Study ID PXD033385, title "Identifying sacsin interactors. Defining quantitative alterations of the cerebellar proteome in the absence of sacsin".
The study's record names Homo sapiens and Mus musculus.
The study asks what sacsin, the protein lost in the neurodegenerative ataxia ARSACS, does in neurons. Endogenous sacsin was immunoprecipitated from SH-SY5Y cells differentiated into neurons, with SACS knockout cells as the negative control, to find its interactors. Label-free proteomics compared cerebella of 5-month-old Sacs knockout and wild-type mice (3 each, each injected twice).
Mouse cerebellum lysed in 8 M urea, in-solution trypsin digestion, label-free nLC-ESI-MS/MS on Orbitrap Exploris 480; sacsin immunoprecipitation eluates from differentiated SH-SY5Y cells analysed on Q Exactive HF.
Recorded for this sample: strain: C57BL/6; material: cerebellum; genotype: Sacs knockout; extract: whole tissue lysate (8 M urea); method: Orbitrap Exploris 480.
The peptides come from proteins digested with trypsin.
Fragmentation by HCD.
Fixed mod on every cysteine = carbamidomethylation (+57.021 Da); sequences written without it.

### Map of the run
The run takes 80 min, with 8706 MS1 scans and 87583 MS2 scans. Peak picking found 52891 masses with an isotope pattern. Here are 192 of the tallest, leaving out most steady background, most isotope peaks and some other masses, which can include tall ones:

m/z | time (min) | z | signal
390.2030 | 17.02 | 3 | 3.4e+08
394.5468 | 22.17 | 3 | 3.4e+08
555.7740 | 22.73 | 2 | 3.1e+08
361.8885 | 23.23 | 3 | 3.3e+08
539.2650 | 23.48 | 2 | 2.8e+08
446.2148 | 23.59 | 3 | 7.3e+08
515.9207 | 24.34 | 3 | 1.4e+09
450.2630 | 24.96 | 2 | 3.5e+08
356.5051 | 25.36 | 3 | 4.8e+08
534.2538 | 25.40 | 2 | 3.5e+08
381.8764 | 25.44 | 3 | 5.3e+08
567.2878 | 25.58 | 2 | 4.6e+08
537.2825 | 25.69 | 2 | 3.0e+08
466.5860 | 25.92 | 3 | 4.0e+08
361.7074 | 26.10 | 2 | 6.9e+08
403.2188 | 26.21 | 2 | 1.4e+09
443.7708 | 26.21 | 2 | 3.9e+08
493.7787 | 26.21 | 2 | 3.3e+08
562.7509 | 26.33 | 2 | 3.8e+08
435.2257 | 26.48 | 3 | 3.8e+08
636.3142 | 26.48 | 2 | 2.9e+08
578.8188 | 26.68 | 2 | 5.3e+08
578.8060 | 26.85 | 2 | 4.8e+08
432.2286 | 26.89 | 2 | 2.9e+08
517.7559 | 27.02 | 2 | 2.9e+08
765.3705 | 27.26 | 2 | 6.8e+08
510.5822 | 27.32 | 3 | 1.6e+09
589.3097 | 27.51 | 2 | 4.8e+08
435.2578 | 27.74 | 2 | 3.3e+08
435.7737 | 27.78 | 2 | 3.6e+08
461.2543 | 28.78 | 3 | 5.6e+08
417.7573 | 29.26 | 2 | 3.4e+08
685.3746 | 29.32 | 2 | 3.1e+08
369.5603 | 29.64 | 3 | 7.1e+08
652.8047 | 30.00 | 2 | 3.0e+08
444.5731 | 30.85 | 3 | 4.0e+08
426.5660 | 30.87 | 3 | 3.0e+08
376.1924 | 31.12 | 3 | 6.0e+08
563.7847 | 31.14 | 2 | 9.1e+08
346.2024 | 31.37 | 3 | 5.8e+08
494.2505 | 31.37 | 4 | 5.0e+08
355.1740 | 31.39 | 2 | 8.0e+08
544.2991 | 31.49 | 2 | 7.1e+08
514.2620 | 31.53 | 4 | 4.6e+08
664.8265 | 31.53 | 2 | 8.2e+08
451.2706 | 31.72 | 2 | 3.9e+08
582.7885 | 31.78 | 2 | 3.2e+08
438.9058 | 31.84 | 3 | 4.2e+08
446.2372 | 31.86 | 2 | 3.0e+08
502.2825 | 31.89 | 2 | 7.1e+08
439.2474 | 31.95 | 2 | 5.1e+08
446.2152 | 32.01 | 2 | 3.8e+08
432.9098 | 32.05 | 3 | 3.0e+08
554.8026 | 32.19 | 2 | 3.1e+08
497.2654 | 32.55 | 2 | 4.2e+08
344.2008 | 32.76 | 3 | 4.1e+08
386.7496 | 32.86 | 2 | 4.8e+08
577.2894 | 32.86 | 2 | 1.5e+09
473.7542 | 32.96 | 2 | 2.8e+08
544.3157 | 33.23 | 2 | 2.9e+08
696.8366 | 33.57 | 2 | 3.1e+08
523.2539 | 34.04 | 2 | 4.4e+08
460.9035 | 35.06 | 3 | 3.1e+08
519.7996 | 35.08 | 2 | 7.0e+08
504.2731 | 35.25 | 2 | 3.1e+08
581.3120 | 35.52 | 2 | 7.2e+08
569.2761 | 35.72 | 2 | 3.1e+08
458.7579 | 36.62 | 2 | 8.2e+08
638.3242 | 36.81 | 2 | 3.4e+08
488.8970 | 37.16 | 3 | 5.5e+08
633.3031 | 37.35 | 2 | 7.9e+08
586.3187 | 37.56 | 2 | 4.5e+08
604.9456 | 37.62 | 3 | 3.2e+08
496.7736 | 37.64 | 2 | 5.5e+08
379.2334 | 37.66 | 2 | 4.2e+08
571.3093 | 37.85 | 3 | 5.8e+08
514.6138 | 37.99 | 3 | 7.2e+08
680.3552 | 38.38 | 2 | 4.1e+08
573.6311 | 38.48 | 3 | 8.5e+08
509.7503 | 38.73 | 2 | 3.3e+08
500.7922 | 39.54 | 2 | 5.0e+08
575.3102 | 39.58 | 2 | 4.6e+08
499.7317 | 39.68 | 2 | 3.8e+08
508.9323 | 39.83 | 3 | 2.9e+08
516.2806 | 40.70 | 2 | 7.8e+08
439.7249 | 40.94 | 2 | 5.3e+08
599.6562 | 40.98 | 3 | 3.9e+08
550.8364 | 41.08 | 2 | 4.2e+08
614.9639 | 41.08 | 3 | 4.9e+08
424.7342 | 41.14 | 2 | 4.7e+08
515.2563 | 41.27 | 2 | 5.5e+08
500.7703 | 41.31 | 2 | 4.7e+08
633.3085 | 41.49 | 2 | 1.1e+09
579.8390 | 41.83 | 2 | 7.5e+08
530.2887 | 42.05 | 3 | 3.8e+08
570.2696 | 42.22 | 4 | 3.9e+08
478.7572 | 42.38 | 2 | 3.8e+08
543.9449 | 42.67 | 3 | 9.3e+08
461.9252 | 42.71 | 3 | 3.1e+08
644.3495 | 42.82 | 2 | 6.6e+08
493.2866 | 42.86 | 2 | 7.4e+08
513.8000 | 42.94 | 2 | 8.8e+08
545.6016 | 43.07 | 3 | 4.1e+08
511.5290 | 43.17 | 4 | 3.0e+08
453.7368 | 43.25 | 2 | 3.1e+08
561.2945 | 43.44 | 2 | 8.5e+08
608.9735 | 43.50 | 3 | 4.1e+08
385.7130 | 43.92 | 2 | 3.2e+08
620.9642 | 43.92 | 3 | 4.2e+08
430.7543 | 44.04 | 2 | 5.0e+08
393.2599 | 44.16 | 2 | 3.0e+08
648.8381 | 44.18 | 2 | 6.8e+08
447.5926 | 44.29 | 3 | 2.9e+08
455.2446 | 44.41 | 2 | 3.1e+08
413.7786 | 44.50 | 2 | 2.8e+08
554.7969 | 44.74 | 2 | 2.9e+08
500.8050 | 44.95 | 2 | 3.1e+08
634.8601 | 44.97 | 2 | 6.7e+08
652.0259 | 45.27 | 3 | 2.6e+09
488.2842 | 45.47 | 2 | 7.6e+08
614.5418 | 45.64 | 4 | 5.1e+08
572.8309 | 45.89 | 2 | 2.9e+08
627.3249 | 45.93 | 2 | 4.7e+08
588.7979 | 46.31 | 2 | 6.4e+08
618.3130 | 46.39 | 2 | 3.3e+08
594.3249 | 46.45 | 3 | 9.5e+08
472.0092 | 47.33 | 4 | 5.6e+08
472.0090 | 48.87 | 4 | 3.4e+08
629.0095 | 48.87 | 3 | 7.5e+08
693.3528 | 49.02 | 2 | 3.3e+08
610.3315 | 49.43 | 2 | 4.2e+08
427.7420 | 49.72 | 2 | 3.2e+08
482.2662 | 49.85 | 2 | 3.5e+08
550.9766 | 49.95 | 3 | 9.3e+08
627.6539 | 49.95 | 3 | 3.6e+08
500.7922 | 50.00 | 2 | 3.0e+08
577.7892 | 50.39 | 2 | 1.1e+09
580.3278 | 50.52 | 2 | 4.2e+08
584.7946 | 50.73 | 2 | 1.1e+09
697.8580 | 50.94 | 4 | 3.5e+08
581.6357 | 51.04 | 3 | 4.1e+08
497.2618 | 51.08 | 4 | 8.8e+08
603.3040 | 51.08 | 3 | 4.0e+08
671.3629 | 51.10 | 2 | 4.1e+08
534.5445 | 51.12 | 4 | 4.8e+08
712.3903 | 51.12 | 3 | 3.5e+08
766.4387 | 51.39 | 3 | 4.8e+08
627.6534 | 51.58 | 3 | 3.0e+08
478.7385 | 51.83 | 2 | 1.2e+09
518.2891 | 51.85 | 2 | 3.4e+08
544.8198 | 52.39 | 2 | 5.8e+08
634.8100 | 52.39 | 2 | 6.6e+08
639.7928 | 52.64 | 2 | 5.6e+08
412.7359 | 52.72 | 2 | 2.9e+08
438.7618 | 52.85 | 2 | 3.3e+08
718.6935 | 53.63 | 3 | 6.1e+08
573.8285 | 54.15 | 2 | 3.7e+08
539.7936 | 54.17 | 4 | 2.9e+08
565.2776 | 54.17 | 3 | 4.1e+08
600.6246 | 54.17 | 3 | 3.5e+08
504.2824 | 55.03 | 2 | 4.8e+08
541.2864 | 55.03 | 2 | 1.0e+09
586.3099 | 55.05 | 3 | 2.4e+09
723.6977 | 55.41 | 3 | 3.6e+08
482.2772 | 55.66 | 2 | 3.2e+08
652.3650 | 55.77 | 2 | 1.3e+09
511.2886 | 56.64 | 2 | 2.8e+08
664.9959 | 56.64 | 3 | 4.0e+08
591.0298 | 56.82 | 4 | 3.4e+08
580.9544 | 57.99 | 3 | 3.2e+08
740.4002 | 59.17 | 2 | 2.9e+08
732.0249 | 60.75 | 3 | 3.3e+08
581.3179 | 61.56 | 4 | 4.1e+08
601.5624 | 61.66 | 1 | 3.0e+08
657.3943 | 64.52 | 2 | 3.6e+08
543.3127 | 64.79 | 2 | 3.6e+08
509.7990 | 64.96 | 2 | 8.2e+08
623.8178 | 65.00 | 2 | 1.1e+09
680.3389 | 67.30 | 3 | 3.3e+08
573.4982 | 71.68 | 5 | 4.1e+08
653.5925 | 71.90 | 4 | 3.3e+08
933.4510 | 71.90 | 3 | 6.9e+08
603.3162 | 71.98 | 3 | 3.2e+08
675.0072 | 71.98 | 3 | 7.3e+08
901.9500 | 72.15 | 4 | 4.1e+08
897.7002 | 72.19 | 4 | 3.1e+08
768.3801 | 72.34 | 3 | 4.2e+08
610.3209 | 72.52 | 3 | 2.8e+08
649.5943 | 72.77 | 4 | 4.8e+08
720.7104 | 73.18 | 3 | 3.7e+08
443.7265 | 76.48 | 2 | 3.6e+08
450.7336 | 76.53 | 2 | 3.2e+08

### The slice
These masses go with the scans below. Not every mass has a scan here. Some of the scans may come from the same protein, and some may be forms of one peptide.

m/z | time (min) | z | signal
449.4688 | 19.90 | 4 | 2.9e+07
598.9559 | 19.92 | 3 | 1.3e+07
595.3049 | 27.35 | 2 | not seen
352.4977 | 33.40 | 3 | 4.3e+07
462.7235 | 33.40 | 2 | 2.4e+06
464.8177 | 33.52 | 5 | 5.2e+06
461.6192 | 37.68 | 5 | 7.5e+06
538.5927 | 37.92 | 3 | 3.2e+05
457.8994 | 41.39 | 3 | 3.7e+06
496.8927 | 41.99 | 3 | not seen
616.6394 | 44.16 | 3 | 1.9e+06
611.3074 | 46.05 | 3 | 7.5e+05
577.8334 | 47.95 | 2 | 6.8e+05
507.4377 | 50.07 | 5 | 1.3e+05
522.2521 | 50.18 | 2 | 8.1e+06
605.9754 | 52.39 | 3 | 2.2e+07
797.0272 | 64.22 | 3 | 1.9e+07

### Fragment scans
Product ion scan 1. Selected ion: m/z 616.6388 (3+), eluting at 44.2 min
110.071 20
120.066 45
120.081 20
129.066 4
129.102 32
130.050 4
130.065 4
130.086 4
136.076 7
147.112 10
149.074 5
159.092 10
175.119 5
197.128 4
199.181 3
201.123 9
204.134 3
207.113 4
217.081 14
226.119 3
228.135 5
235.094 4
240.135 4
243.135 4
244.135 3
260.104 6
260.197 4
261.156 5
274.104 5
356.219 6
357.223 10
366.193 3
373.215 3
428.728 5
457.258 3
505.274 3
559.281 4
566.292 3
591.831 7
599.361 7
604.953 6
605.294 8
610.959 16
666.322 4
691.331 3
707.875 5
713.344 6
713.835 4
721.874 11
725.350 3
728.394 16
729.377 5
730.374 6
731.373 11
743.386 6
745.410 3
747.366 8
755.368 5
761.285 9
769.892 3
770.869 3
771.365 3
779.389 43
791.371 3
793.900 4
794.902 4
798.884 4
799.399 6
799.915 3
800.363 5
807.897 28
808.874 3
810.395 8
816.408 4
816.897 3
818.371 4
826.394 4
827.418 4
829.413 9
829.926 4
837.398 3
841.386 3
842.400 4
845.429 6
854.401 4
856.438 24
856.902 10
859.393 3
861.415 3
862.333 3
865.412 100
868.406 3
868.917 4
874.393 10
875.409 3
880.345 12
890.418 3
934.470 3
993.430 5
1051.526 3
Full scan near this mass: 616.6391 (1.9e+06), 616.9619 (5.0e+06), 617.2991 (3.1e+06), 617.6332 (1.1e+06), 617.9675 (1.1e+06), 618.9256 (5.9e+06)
Peptide call: ISRLEEQLGRMENGDT
ID confidence: 0.85
Marked peaks: 120.07 y(1) | 235.09 y(2) | 201.12 b(2) | 357.22 b(3) | 599.36 b(5) | 728.39 b(6) | 856.44 b(7) | 428.73 b(7) 2+ | 591.83 b(10) 2+ | 721.87 b(12) 2+ | 217.08 y(2)-H2O | 274.10 y(3)-H2O | 862.33 y(8)-NH3 | 859.39 y(15)-NH3 2+ | 505.27 b(9)-NH3 2+ | 769.89 b(13)-H2O 2+ | 798.88 b(14)-NH3 2+ | 610.96 precursor-NH3 3+

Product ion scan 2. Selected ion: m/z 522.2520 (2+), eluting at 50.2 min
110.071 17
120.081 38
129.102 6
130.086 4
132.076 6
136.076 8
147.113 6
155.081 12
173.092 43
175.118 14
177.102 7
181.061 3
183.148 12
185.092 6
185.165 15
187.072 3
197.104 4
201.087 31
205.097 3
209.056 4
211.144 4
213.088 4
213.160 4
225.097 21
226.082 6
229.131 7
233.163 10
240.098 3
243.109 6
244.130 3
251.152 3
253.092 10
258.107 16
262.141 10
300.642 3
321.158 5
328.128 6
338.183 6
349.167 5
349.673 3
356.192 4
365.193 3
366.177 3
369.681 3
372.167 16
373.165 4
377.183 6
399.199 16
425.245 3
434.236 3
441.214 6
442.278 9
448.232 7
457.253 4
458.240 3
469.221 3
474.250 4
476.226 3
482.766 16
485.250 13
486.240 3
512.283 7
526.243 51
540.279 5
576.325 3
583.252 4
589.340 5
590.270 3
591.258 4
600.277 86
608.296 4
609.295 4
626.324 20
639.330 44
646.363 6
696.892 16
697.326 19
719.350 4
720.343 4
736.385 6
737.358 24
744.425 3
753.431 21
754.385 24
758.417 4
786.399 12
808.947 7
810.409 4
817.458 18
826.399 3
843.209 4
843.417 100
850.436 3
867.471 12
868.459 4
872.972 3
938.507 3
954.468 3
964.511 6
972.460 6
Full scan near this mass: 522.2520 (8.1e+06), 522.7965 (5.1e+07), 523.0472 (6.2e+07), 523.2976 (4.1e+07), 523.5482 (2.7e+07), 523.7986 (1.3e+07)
Peptide call: AEGFLGMYR
ID confidence: 0.99
Marked peaks: 175.12 y(1) | 338.18 y(2) | 469.22 y(3) | 526.24 y(4) | 639.33 y(5) | 786.40 y(6) | 843.42 y(7) | 972.46 y(8) | 201.09 b(2) | 258.11 b(3) | 321.16 y(2)-NH3 | 826.40 y(7)-NH3 | 240.10 b(3)-H2O | 173.09 a(2) | 120.08 immonium F | 136.08 immonium Y

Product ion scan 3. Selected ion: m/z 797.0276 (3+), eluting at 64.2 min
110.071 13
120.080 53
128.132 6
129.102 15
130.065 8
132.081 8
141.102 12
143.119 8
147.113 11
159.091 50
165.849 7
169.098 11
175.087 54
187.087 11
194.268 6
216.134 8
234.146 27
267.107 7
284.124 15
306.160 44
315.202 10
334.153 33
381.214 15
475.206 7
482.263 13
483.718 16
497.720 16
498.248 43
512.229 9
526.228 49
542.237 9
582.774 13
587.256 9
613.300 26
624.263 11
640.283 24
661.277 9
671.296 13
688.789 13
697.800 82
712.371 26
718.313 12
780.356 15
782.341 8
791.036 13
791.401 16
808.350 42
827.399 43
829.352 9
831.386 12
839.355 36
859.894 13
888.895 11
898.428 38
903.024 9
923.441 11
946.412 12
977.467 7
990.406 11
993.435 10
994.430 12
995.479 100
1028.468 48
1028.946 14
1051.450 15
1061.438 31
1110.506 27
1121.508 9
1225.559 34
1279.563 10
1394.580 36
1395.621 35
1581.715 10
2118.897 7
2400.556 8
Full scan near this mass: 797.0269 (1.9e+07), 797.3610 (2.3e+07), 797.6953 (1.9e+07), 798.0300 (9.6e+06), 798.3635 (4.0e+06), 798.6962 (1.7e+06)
Peptide call: FWAHEHWGLDDPADVMTFSK
ID confidence: 0.99
Marked peaks: 147.11 y(1) | 234.15 y(2) | 381.21 y(3) | 482.26 y(4) | 613.30 y(5) | 712.37 y(6) | 827.40 y(7) | 898.43 y(8) | 995.48 y(9) | 498.25 y(9) 2+ | 1110.51 y(10) | 1225.56 y(11) | 1395.62 y(13) | 1581.72 y(14) | 859.89 y(15) 2+ | 1028.47 y(18) 2+ | 1121.51 y(19) 2+ | 334.15 b(2) | 671.30 b(5) | 808.35 b(6) | 994.43 b(7) | 497.72 b(7) 2+ | 1051.45 b(8) | 526.23 b(8) 2+ | 582.77 b(9) 2+ | 1279.56 b(10) | 640.28 b(10) 2+ | 1394.58 b(11) | 697.80 b(11) 2+ | 839.36 b(14) 2+ | 888.90 b(15) 2+ | 129.10 y(1)-H2O | 216.13 y(2)-H2O | 977.47 y(9)-H2O | 688.79 b(11)-H2O 2+ | 306.16 a(2) | 780.36 a(6) | 791.04 precursor-H2O 3+ | 141.10 PA-CO internal | 169.10 PA internal | 267.11 HE internal | 284.12 DPA internal | 475.21 AHEH internal | 110.07 immonium H | 120.08 immonium F | 159.09 immonium W

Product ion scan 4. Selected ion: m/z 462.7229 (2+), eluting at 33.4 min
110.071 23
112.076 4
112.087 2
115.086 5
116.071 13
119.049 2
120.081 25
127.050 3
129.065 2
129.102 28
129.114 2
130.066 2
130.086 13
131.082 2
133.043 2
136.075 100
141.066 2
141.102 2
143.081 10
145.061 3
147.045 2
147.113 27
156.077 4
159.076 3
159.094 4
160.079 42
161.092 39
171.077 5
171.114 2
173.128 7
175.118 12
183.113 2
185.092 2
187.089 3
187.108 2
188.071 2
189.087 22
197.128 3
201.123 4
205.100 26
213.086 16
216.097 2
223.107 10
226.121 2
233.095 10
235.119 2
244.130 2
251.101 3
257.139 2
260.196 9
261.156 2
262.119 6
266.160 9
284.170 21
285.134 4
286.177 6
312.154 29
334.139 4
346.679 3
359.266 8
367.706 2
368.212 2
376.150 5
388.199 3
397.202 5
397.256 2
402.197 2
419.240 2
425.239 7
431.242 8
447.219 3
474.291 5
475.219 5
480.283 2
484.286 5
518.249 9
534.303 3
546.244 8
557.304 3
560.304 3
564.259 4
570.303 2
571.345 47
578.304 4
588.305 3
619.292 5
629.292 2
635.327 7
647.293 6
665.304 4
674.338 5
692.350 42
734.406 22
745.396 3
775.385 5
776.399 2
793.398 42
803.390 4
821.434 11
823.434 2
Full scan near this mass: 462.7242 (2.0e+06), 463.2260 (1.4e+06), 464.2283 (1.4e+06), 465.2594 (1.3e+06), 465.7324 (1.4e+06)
Peptide call: MTGGFFHK
ID confidence: 0.99
Marked peaks: 147.11 y(1) | 284.17 y(2) | 431.24 y(3) | 578.30 y(4) | 635.33 y(5) | 692.35 y(6) | 346.68 y(6) 2+ | 793.40 y(7) | 397.20 y(7) 2+ | 233.10 b(2) | 129.10 y(1)-H2O | 130.09 y(1)-NH3 | 266.16 y(2)-H2O | 775.39 y(7)-H2O | 388.20 y(7)-H2O 2+ | 205.10 a(2) | 262.12 a(3) | 216.10 TGG internal | 110.07 immonium H | 120.08 immonium F

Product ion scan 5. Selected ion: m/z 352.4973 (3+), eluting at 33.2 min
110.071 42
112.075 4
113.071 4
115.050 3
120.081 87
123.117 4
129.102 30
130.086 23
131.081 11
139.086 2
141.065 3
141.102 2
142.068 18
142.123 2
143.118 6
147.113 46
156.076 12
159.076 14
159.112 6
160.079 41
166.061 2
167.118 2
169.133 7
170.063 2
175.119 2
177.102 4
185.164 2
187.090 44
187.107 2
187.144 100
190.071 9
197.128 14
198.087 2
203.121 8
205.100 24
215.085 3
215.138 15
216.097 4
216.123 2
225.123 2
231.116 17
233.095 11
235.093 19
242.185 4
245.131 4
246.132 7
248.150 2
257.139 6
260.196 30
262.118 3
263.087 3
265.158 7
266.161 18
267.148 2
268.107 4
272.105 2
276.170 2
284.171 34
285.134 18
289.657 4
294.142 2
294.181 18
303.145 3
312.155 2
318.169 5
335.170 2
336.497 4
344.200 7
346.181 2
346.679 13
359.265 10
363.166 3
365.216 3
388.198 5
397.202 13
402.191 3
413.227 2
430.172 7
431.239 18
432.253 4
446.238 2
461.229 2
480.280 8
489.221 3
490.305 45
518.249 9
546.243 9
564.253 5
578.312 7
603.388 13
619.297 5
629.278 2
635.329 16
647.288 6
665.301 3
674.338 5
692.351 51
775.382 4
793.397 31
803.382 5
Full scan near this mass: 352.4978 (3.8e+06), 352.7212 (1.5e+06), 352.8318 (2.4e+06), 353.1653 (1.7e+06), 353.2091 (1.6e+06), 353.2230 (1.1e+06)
Compared with scan 4, the neutral mass is about 131.04 Da heavier. The two peak together, so the shorter may have broken off the longer in the ion source. Shared peaks include that scan's y(2), y(3), y(4), y(5), y(6), y(6) 2+, y(7) and y(7) 2+.
Peptide call: MMTGGFFHK
ID confidence: 0.99
Marked peaks: 147.11 y(1) | 284.17 y(2) | 431.24 y(3) | 216.12 y(3) 2+ | 578.31 y(4) | 289.66 y(4) 2+ | 635.33 y(5) | 318.17 y(5) 2+ | 692.35 y(6) | 346.68 y(6) 2+ | 793.40 y(7) | 397.20 y(7) 2+ | 263.09 b(2) | 129.10 y(1)-H2O | 130.09 y(1)-NH3 | 266.16 y(2)-H2O | 413.23 y(3)-H2O | 775.38 y(7)-H2O | 388.20 y(7)-H2O 2+ | 235.09 a(2) | 198.09 TGG-H2O internal | 216.10 TGG internal | 262.12 GGF internal | 363.17 TGGF internal | 489.22 GFFH internal | 110.07 immonium H | 120.08 immonium F

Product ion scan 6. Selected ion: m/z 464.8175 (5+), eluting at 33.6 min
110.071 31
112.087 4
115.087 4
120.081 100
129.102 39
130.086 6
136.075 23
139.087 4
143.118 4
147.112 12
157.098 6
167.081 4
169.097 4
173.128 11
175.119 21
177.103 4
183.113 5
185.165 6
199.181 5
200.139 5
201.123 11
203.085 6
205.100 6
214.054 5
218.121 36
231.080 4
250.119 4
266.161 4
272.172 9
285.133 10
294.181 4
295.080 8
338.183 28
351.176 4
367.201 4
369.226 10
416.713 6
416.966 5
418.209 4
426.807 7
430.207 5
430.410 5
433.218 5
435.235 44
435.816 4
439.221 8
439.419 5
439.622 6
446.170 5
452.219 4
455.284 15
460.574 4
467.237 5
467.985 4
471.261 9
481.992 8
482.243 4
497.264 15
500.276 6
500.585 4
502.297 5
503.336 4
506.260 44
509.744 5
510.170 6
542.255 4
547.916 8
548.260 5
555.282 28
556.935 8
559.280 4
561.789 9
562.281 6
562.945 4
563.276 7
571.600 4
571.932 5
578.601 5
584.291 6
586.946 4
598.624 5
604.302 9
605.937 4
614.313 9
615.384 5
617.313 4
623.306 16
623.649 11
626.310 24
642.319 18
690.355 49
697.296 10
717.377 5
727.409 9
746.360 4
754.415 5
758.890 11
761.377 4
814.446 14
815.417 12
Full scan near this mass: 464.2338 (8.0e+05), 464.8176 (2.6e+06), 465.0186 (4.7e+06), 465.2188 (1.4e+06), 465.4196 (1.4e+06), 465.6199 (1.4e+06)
Peptide call: M[+15.9949]M[+15.9949]TGGFFHKEEFRPSAPYR
ID confidence: 0.99
Marked peaks: 175.12 y(1) | 338.18 y(2) | 435.24 y(3) | 218.12 y(3) 2+ | 690.36 y(6) | 497.26 y(8) 2+ | 561.79 y(9) 2+ | 626.31 y(10) 2+ | 460.57 y(11) 3+ | 758.89 y(12) 2+ | 506.26 y(12) 3+ | 555.28 y(13) 3+ | 604.30 y(14) 3+ | 623.31 y(15) 3+ | 642.32 y(16) 3+ | 295.08 b(2) | 510.17 b(5) | 418.21 y(3)-NH3 | 231.08 b(2)-CH4SO | 446.17 b(5)-CH4SO | 169.10 AP internal | 266.16 HK internal | 285.13 FH internal | 433.22 EFR internal | 110.07 immonium H | 112.09 immonium R-NH3 | 120.08 immonium F | 136.08 immonium Y

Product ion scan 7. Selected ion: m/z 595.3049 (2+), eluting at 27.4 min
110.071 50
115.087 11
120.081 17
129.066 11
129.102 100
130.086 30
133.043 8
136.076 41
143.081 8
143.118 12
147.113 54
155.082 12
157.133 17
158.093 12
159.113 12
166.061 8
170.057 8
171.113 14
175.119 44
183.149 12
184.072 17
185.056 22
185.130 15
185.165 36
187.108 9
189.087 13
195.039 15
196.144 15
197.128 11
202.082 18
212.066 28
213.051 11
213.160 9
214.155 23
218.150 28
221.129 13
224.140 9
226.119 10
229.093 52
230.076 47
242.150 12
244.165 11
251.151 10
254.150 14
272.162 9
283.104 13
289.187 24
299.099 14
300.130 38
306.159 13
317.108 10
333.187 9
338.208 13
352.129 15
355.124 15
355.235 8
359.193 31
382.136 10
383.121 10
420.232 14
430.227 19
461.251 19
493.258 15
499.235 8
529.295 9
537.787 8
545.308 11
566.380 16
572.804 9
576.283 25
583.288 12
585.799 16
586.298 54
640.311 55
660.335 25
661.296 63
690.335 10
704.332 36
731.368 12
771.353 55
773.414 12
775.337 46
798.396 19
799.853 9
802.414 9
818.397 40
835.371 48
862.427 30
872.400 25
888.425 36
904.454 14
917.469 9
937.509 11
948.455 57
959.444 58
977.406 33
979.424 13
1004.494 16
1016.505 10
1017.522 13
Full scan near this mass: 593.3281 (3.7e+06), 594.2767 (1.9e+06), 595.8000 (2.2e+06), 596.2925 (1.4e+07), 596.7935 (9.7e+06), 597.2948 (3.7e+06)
Peptide call: QLLMQDGTQR
ID confidence: 0.99
Marked peaks: 175.12 y(1) | 461.25 y(4) | 576.28 y(5) | 704.33 y(6) | 835.37 y(7) | 948.46 y(8) | 242.15 b(2) | 355.24 b(3) | 158.09 y(1)-NH3 | 224.14 b(2)-H2O | 338.21 b(3)-NH3 | 214.16 a(2) | 586.30 precursor-H2O 2+
Another precursor seems to contribute: DNSTMGYMAAK/2 at m/z 594.75, with 147.11 y(1) | 218.15 y(2) | 230.08 b(2) | 289.19 y(3) | 317.11 b(3) | 583.29 y(5) | 640.31 y(6) | 771.35 y(7) | 872.40 y(8)

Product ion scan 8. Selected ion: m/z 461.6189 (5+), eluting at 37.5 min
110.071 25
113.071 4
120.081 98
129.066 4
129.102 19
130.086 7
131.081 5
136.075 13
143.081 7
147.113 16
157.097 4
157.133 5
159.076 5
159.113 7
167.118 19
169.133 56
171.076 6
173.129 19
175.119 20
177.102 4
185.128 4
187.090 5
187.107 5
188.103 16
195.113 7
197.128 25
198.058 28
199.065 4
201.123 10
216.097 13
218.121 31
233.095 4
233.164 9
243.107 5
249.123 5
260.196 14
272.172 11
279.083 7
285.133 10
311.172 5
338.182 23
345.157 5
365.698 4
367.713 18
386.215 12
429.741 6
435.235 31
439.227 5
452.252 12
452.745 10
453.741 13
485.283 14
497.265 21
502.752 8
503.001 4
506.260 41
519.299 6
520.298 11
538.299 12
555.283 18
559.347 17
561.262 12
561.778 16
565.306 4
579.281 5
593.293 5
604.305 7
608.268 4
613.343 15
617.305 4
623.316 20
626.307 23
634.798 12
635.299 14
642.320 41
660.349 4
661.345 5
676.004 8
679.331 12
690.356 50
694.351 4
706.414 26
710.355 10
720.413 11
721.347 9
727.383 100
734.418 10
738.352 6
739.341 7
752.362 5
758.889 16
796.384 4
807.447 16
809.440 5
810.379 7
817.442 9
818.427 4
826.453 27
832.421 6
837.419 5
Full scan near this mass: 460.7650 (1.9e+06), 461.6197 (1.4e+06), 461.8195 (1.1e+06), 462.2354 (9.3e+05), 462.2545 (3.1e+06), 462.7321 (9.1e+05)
Compared with scan 6, this peptide measures about 15.99 Da lighter. Shared peaks include that scan's y(8) 2+, y(10) 2+, y(12) 2+, y(12) 3+, y(13) 3+, y(14) 3+, y(15) 3+ and y(16) 3+. Moved by the same mass: that scan's b(2) to 279.08.
Peptide call: M[+15.9949]MTGGFFHKEEFRPSAPYR
ID confidence: 0.50
Close rivals: MM[+15.9949]TGGFFHKEEFRPSAPYR - 0.45
Marked peaks (first sequence): 175.12 y(1) | 338.18 y(2) | 435.24 y(3) | 218.12 y(3) 2+ | 690.36 y(6) | 497.27 y(8) 2+ | 626.31 y(10) 2+ | 758.89 y(12) 2+ | 506.26 y(12) 3+ | 832.42 y(13) 2+ | 555.28 y(13) 3+ | 604.31 y(14) 3+ | 623.32 y(15) 3+ | 642.32 y(16) 3+ | 676.00 y(17) 3+ | 279.08 b(2) | 617.31 y(10)-H2O 2+ | 216.10 TGG internal | 110.07 immonium H | 120.08 immonium F | 136.08 immonium Y

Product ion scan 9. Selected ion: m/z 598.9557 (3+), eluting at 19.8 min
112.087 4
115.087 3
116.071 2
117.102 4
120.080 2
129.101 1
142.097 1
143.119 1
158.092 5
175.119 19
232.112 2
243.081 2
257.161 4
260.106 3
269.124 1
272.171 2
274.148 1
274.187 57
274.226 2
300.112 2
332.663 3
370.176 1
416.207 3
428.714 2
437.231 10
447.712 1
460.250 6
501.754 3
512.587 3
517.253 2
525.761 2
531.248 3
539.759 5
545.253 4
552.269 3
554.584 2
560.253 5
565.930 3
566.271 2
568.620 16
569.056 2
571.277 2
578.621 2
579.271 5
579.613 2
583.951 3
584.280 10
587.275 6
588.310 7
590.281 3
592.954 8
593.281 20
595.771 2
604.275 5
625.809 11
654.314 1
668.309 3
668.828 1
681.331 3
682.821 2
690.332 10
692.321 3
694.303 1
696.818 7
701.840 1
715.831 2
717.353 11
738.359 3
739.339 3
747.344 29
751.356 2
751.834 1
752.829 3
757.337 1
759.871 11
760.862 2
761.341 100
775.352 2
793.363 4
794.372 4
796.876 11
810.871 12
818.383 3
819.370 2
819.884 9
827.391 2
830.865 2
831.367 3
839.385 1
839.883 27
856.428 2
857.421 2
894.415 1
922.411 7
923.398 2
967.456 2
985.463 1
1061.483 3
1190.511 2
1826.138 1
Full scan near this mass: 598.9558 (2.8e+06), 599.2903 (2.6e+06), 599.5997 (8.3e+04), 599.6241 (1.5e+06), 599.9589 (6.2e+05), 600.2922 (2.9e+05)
Peptide call: VCREFTEREQGEVR
ID confidence: 0.99
Marked peaks: 175.12 y(1) | 274.19 y(2) | 460.25 y(4) | 588.31 y(5) | 717.35 y(6) | 437.23 y(7) 2+ | 501.75 y(8) 2+ | 552.27 y(9) 2+ | 625.81 y(10) 2+ | 690.33 y(11) 2+ | 512.59 y(12) 3+ | 565.93 y(13) 3+ | 260.11 b(2) | 416.21 b(3) | 545.25 b(4) | 692.32 b(5) | 793.36 b(6) | 922.41 b(7) | 539.76 b(8) 2+ | 604.28 b(9) 2+ | 668.31 b(10) 2+ | 696.82 b(11) 2+ | 761.34 b(12) 2+ | 810.87 b(13) 2+ | 158.09 y(1)-NH3 | 257.16 y(2)-NH3 | 571.28 y(5)-NH3 | 856.43 y(7)-NH3 | 428.71 y(7)-NH3 2+ | 985.46 y(8)-NH3 | 681.33 y(11)-H2O 2+ | 759.87 y(12)-NH3 2+ | 839.39 y(13)-H2O 2+ | 839.88 y(13)-NH3 2+ | 775.35 b(6)-H2O | 1061.48 b(8)-NH3 | 531.25 b(8)-NH3 2+ | 595.77 b(9)-NH3 2+ | 752.83 b(12)-NH3 2+ | 232.11 a(2) | 517.25 a(4) | 894.42 a(7) | 592.95 precursor-H2O 3+ | 593.28 precursor-NH3 3+ | 112.09 immonium R-NH3 | 120.08 immonium F

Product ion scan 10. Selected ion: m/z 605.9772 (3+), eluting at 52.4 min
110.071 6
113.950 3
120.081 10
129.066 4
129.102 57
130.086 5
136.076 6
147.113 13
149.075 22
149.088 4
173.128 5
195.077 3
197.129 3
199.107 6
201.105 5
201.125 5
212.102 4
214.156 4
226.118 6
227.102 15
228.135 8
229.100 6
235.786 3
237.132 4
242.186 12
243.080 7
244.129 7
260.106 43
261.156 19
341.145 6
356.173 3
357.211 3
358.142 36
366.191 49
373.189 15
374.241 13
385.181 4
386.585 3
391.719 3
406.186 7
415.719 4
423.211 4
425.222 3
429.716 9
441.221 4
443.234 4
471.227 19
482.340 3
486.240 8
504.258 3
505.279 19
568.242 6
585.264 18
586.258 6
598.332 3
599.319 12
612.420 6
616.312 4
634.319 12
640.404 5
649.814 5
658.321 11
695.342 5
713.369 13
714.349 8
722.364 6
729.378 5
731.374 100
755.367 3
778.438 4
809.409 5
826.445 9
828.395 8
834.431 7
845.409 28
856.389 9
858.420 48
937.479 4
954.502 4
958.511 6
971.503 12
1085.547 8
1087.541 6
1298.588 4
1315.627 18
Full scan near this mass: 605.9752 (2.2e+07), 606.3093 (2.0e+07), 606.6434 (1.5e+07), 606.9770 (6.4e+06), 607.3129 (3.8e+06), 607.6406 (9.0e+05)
Peptide call: MQLKPMEINPEMLNK
ID confidence: 0.99
Marked peaks: 147.11 y(1) | 261.16 y(2) | 374.24 y(3) | 505.28 y(4) | 634.32 y(5) | 731.37 y(6) | 366.19 y(6) 2+ | 845.41 y(7) | 423.21 y(7) 2+ | 958.51 y(8) | 1087.54 y(9) | 1315.63 y(11) | 658.32 y(11) 2+ | 722.36 y(12) 2+ | 260.11 b(2) | 373.19 b(3) | 598.33 b(5) | 729.38 b(6) | 858.42 b(7) | 429.72 b(7) 2+ | 971.50 b(8) | 1085.55 b(9) | 129.10 y(1)-H2O | 130.09 y(1)-NH3 | 244.13 y(2)-NH3 | 357.21 y(3)-NH3 | 616.31 y(5)-H2O | 713.37 y(6)-H2O | 714.35 y(6)-NH3 | 828.40 y(7)-NH3 | 649.81 y(11)-NH3 2+ | 834.43 y(14)-NH3 2+ | 243.08 b(2)-NH3 | 199.11 PE-CO internal | 201.11 PM-CO internal | 212.10 NP internal | 227.10 PE internal | 228.14 IN internal | 229.10 PM internal | 242.19 LK internal | 341.15 NPE internal | 358.14 PME internal | 471.23 PMEI internal | 486.24 KPME internal

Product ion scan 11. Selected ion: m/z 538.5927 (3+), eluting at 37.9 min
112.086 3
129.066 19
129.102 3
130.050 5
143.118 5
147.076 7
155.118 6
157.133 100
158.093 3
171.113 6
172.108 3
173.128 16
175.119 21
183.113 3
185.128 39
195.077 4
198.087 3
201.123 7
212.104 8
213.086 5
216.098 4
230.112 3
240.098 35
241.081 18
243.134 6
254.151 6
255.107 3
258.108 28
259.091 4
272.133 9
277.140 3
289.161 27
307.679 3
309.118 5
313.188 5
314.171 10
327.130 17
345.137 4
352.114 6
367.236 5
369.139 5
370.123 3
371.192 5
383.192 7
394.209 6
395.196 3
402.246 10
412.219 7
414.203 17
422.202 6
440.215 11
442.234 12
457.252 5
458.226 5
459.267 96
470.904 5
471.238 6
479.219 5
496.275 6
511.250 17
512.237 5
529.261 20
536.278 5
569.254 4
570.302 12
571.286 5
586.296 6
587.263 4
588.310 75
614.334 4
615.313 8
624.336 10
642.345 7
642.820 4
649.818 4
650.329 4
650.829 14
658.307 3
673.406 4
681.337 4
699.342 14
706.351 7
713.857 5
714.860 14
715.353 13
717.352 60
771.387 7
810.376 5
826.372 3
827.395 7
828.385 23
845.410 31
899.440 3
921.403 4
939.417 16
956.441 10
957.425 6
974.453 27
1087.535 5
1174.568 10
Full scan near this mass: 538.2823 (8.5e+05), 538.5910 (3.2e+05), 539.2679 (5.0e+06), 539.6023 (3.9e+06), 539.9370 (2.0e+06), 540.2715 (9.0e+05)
Peptide call: unassigned

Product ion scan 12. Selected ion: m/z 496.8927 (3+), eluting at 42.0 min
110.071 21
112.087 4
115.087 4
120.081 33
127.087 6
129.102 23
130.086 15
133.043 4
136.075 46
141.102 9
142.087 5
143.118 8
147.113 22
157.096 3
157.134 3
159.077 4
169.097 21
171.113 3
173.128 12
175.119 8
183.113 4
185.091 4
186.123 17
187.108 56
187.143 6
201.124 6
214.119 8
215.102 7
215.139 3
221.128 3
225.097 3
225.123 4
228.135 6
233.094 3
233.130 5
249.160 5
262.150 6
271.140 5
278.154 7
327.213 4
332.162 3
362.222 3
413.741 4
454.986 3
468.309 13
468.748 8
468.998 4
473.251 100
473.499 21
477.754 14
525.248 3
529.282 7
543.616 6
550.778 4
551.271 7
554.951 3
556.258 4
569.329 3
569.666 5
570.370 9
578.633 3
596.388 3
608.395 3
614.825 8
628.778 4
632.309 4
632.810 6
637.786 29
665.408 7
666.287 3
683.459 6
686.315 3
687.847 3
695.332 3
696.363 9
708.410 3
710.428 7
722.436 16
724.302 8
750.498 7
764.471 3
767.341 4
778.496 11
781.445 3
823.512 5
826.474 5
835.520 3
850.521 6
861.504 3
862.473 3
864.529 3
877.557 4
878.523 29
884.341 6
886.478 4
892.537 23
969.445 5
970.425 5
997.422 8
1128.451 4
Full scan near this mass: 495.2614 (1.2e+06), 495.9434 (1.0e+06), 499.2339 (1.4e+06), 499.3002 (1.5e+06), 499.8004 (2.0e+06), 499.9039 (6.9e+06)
Peptide call: DVYRGMTDCLMK
ID confidence: 0.99
Marked peaks: 147.11 y(1) | 278.15 y(2) | 551.27 y(4) | 666.29 y(5) | 767.34 y(6) | 556.26 y(9) 2+ | 637.79 y(10) 2+ | 215.10 b(2) | 129.10 y(1)-H2O | 130.09 y(1)-NH3 | 628.78 y(10)-H2O 2+ | 187.11 a(2) | 112.09 immonium R-NH3 | 133.04 immonium C(cam) | 136.08 immonium Y

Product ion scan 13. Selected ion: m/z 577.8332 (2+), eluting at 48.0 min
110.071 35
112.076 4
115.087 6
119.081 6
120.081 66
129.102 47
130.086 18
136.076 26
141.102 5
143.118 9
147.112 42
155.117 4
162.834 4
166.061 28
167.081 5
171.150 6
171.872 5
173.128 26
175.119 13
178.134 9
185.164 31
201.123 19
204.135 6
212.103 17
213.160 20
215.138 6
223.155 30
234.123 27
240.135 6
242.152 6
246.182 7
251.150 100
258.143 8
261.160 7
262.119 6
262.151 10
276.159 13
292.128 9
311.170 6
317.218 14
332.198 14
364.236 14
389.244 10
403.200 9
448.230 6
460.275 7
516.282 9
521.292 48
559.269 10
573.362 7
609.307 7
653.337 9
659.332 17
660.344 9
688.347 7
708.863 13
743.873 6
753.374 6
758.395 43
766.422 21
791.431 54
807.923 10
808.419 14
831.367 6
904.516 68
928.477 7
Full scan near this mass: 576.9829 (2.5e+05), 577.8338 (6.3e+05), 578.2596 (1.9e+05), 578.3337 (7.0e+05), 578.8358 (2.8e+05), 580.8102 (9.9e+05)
Peptide call: LHISMLALEK
ID confidence: 0.99
Marked peaks: 147.11 y(1) | 276.16 y(2) | 389.24 y(3) | 460.28 y(4) | 573.36 y(5) | 791.43 y(7) | 904.52 y(8) | 521.29 y(9) 2+ | 251.15 b(2) | 364.24 b(3) | 766.42 b(7) | 129.10 y(1)-H2O | 130.09 y(1)-NH3 | 258.14 y(2)-H2O | 223.16 a(2) | 173.13 IS-CO internal | 201.12 IS internal | 403.20 SMLA internal | 110.07 immonium H

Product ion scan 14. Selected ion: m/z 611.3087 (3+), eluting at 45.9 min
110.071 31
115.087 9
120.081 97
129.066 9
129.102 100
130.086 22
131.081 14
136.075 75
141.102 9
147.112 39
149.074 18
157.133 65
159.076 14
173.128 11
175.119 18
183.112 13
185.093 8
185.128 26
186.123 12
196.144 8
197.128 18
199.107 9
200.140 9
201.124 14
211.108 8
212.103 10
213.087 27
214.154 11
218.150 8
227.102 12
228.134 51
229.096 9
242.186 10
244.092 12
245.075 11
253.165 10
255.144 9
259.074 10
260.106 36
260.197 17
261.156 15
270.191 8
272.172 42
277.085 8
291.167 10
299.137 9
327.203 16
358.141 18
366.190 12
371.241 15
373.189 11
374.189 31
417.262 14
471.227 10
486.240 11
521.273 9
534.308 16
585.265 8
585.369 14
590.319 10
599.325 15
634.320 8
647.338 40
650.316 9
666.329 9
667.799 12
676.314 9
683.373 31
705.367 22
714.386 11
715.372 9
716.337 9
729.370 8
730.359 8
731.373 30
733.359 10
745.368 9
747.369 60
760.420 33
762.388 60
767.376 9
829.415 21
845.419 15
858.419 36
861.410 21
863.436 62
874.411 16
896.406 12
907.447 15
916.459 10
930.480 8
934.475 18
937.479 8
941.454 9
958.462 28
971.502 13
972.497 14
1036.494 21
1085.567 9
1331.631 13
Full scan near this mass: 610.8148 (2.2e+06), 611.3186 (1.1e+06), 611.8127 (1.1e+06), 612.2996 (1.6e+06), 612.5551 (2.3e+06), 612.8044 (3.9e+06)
Against scan 10, the neutral mass is about 15.99 Da heavier. Recurring here: that scan's b(2), b(3), b(6), b(7), b(8), y(1) and y(2). Shifted by that mass, divided by the ion's charge: scan 10's y(4) to 521.27, y(5) to 650.32, y(6) to 747.37, y(6) 2+ to 374.19, y(7) to 861.41.
Peptide call: MQLKPMEINPEM[+15.9949]LNK
ID confidence: 0.99
Marked peaks: 147.11 y(1) | 261.16 y(2) | 131.08 y(2) 2+ | 521.27 y(4) | 650.32 y(5) | 747.37 y(6) | 374.19 y(6) 2+ | 861.41 y(7) | 1331.63 y(11) | 730.36 y(12) 2+ | 260.11 b(2) | 373.19 b(3) | 729.37 b(6) | 858.42 b(7) | 971.50 b(8) | 129.10 y(1)-H2O | 130.09 y(1)-NH3 | 683.37 y(6)-CH4SO | 916.46 precursor 2+ | 972.50 b(8) isotope
Another precursor seems to contribute: INVYYNEATGGNYVPR/3 at m/z 610.63, with 175.12 y(1) | 228.13 b(2) | 272.17 y(2) | 327.20 b(3) | 371.24 y(3) | 705.37 y(6) | 762.39 y(7) | 863.44 y(8) | 934.48 y(9)

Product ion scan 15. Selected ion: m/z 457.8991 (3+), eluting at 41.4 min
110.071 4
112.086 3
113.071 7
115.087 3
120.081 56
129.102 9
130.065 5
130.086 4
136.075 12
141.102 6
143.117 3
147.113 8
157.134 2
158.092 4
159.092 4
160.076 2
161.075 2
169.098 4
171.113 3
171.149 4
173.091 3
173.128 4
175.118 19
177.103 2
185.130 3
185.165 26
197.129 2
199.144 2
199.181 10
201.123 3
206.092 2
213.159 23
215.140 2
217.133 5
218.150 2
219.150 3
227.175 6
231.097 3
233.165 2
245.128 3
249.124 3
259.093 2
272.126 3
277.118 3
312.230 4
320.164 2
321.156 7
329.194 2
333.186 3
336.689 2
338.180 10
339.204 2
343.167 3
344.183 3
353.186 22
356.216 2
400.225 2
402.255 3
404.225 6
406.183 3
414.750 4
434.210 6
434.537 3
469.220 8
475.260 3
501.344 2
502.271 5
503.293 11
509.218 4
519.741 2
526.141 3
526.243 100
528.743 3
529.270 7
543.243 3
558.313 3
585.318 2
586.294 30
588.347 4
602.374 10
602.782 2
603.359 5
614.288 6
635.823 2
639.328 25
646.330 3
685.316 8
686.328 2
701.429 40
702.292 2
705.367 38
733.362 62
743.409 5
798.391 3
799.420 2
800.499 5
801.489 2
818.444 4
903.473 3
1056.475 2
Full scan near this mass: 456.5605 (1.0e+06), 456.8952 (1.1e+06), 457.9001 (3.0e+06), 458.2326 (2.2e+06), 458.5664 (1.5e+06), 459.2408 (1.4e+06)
Against scan 2, the neutral mass is about 328.19 Da heavier. Recurring here: scan 2's y(1), y(2), y(3), y(4) and y(5). Shifted by that mass: that scan's b(2) to 529.27 (b(5) here), b(3) to 586.29 (b(6) here).
Peptide call: TARAEGFLGMYR
ID confidence: 0.99
Marked peaks: 175.12 y(1) | 338.18 y(2) | 469.22 y(3) | 526.24 y(4) | 639.33 y(5) | 320.16 y(5) 2+ | 635.82 y(11) 2+ | 173.09 b(2) | 329.19 b(3) | 400.23 b(4) | 529.27 b(5) | 586.29 b(6) | 733.36 b(7) | 903.47 b(9) | 158.09 y(1)-NH3 | 321.16 y(2)-NH3 | 509.22 y(4)-NH3 | 705.37 a(7) | 143.12 LG-CO internal | 171.11 LG internal | 112.09 immonium R-NH3 | 120.08 immonium F | 136.08 immonium Y
Another precursor seems to contribute: VFTSWTGGGAAASR/3 at m/z 456.56, with 333.19 y(3) | 404.23 y(4) | 475.26 y(5) | 646.33 y(8)

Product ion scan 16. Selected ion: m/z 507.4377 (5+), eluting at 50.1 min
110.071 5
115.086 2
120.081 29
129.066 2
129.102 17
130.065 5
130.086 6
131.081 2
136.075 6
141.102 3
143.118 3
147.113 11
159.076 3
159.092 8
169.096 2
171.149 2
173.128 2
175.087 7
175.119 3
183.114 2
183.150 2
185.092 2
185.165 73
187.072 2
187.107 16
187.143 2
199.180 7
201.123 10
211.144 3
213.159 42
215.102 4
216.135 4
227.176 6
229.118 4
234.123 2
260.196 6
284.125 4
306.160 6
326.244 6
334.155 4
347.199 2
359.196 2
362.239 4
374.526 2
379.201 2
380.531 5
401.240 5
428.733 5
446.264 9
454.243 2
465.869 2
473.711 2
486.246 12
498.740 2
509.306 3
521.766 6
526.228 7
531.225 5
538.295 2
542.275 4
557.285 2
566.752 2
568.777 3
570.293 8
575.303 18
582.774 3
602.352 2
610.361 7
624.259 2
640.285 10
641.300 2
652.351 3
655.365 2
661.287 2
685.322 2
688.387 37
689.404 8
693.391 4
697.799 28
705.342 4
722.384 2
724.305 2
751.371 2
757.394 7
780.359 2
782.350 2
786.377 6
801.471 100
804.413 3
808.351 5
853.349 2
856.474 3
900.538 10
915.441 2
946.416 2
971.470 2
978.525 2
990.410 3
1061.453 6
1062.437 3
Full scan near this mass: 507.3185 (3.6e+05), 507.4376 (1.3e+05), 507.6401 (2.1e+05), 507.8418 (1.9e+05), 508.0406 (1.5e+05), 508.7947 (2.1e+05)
Against scan 3, the neutral mass is about 144.09 Da heavier. Recurring here: that scan's b(2), b(6), b(8) 2+, b(9) 2+, b(10) 2+, b(11) 2+ and y(1). Shifted by that mass, divided by the ion's charge: that scan's y(5) to 757.39 (y(6) here), y(7) to 971.47 (y(8) here), y(9) 2+ to 570.29 (y(10) 2+ here).
Peptide call: FWAHEHWGLDDPADVM[+15.9949]TFSKK
ID confidence: 0.99
Marked peaks: 147.11 y(1) | 362.24 y(3) | 509.31 y(4) | 610.36 y(5) | 757.39 y(6) | 379.20 y(6) 2+ | 428.73 y(7) 2+ | 971.47 y(8) | 486.25 y(8) 2+ | 521.77 y(9) 2+ | 570.29 y(10) 2+ | 380.53 y(10) 3+ | 685.32 y(12) 2+ | 334.16 b(2) | 808.35 b(6) | 526.23 b(8) 2+ | 582.77 b(9) 2+ | 640.29 b(10) 2+ | 697.80 b(11) 2+ | 129.10 y(1)-H2O | 130.09 y(1)-NH3 | 693.39 y(6)-CH4SO | 347.20 y(6)-CH4SO 2+ | 978.53 y(9)-CH4SO | 538.30 y(10)-CH4SO 2+ | 306.16 a(2) | 780.36 a(6) | 284.13 DPA internal | 110.07 immonium H | 120.08 immonium F | 159.09 immonium W
Another precursor seems to contribute: LVILEGELK/2 at m/z 507.32, with 213.16 b(2) | 260.20 y(2) | 326.24 b(3) | 446.26 y(4) | 575.30 y(5) | 688.39 y(6) | 801.47 y(7) | 900.54 y(8)

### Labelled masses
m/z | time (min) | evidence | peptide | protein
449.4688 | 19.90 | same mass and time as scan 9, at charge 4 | VCREFTEREQGEVR | Uchl1
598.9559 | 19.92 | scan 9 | VCREFTEREQGEVR | Uchl1
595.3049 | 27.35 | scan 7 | QLLMQDGTQR | Slc25a18
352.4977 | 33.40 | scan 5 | MMTGGFFHK | Abat
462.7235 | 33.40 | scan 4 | MTGGFFHK | Abat
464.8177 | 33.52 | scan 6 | M[+15.9949]M[+15.9949]TGGFFHKEEFRPSAPYR | Abat
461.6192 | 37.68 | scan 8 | M[+15.9949]MTGGFFHKEEFRPSAPYR (site uncertain) | Abat
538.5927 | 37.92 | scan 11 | unlabelled | -
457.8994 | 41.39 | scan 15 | TARAEGFLGMYR | Slc25a18
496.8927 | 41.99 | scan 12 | DVYRGMTDCLMK | Slc25a18
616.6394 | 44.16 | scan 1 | ISRLEEQLGRMENGDT | Coro1b
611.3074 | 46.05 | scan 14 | MQLKPMEINPEM[+15.9949]LNK | Uchl1
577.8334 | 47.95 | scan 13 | LHISMLALEK | Wdr47
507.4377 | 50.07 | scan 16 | FWAHEHWGLDDPADVM[+15.9949]TFSKK | Abat
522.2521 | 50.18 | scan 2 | AEGFLGMYR | Slc25a18
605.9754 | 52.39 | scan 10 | MQLKPMEINPEMLNK | Uchl1
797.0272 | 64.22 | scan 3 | FWAHEHWGLDDPADVMTFSK | Abat

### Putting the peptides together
- Scans 2, 7, 12 and 15: 4 peptides of Mitochondrial glutamate carrier 2 (Slc25a18, Q9DB41). These scans cover residues 48-71 and 96-105 of its 320 residues.
- Scans 3, 4, 5, 6, 8 and 16: 5 peptides of 4-aminobutyrate aminotransferase, mitochondrial (Abat, P61922). These scans cover residues 338-377 of its 500 residues.
- Scans 9, 10 and 14: 2 peptides of Ubiquitin carboxyl-terminal hydrolase isozyme L1 (Uchl1, Q9R0P9). These scans cover residues 1-15 and 200-213 of its 223 residues.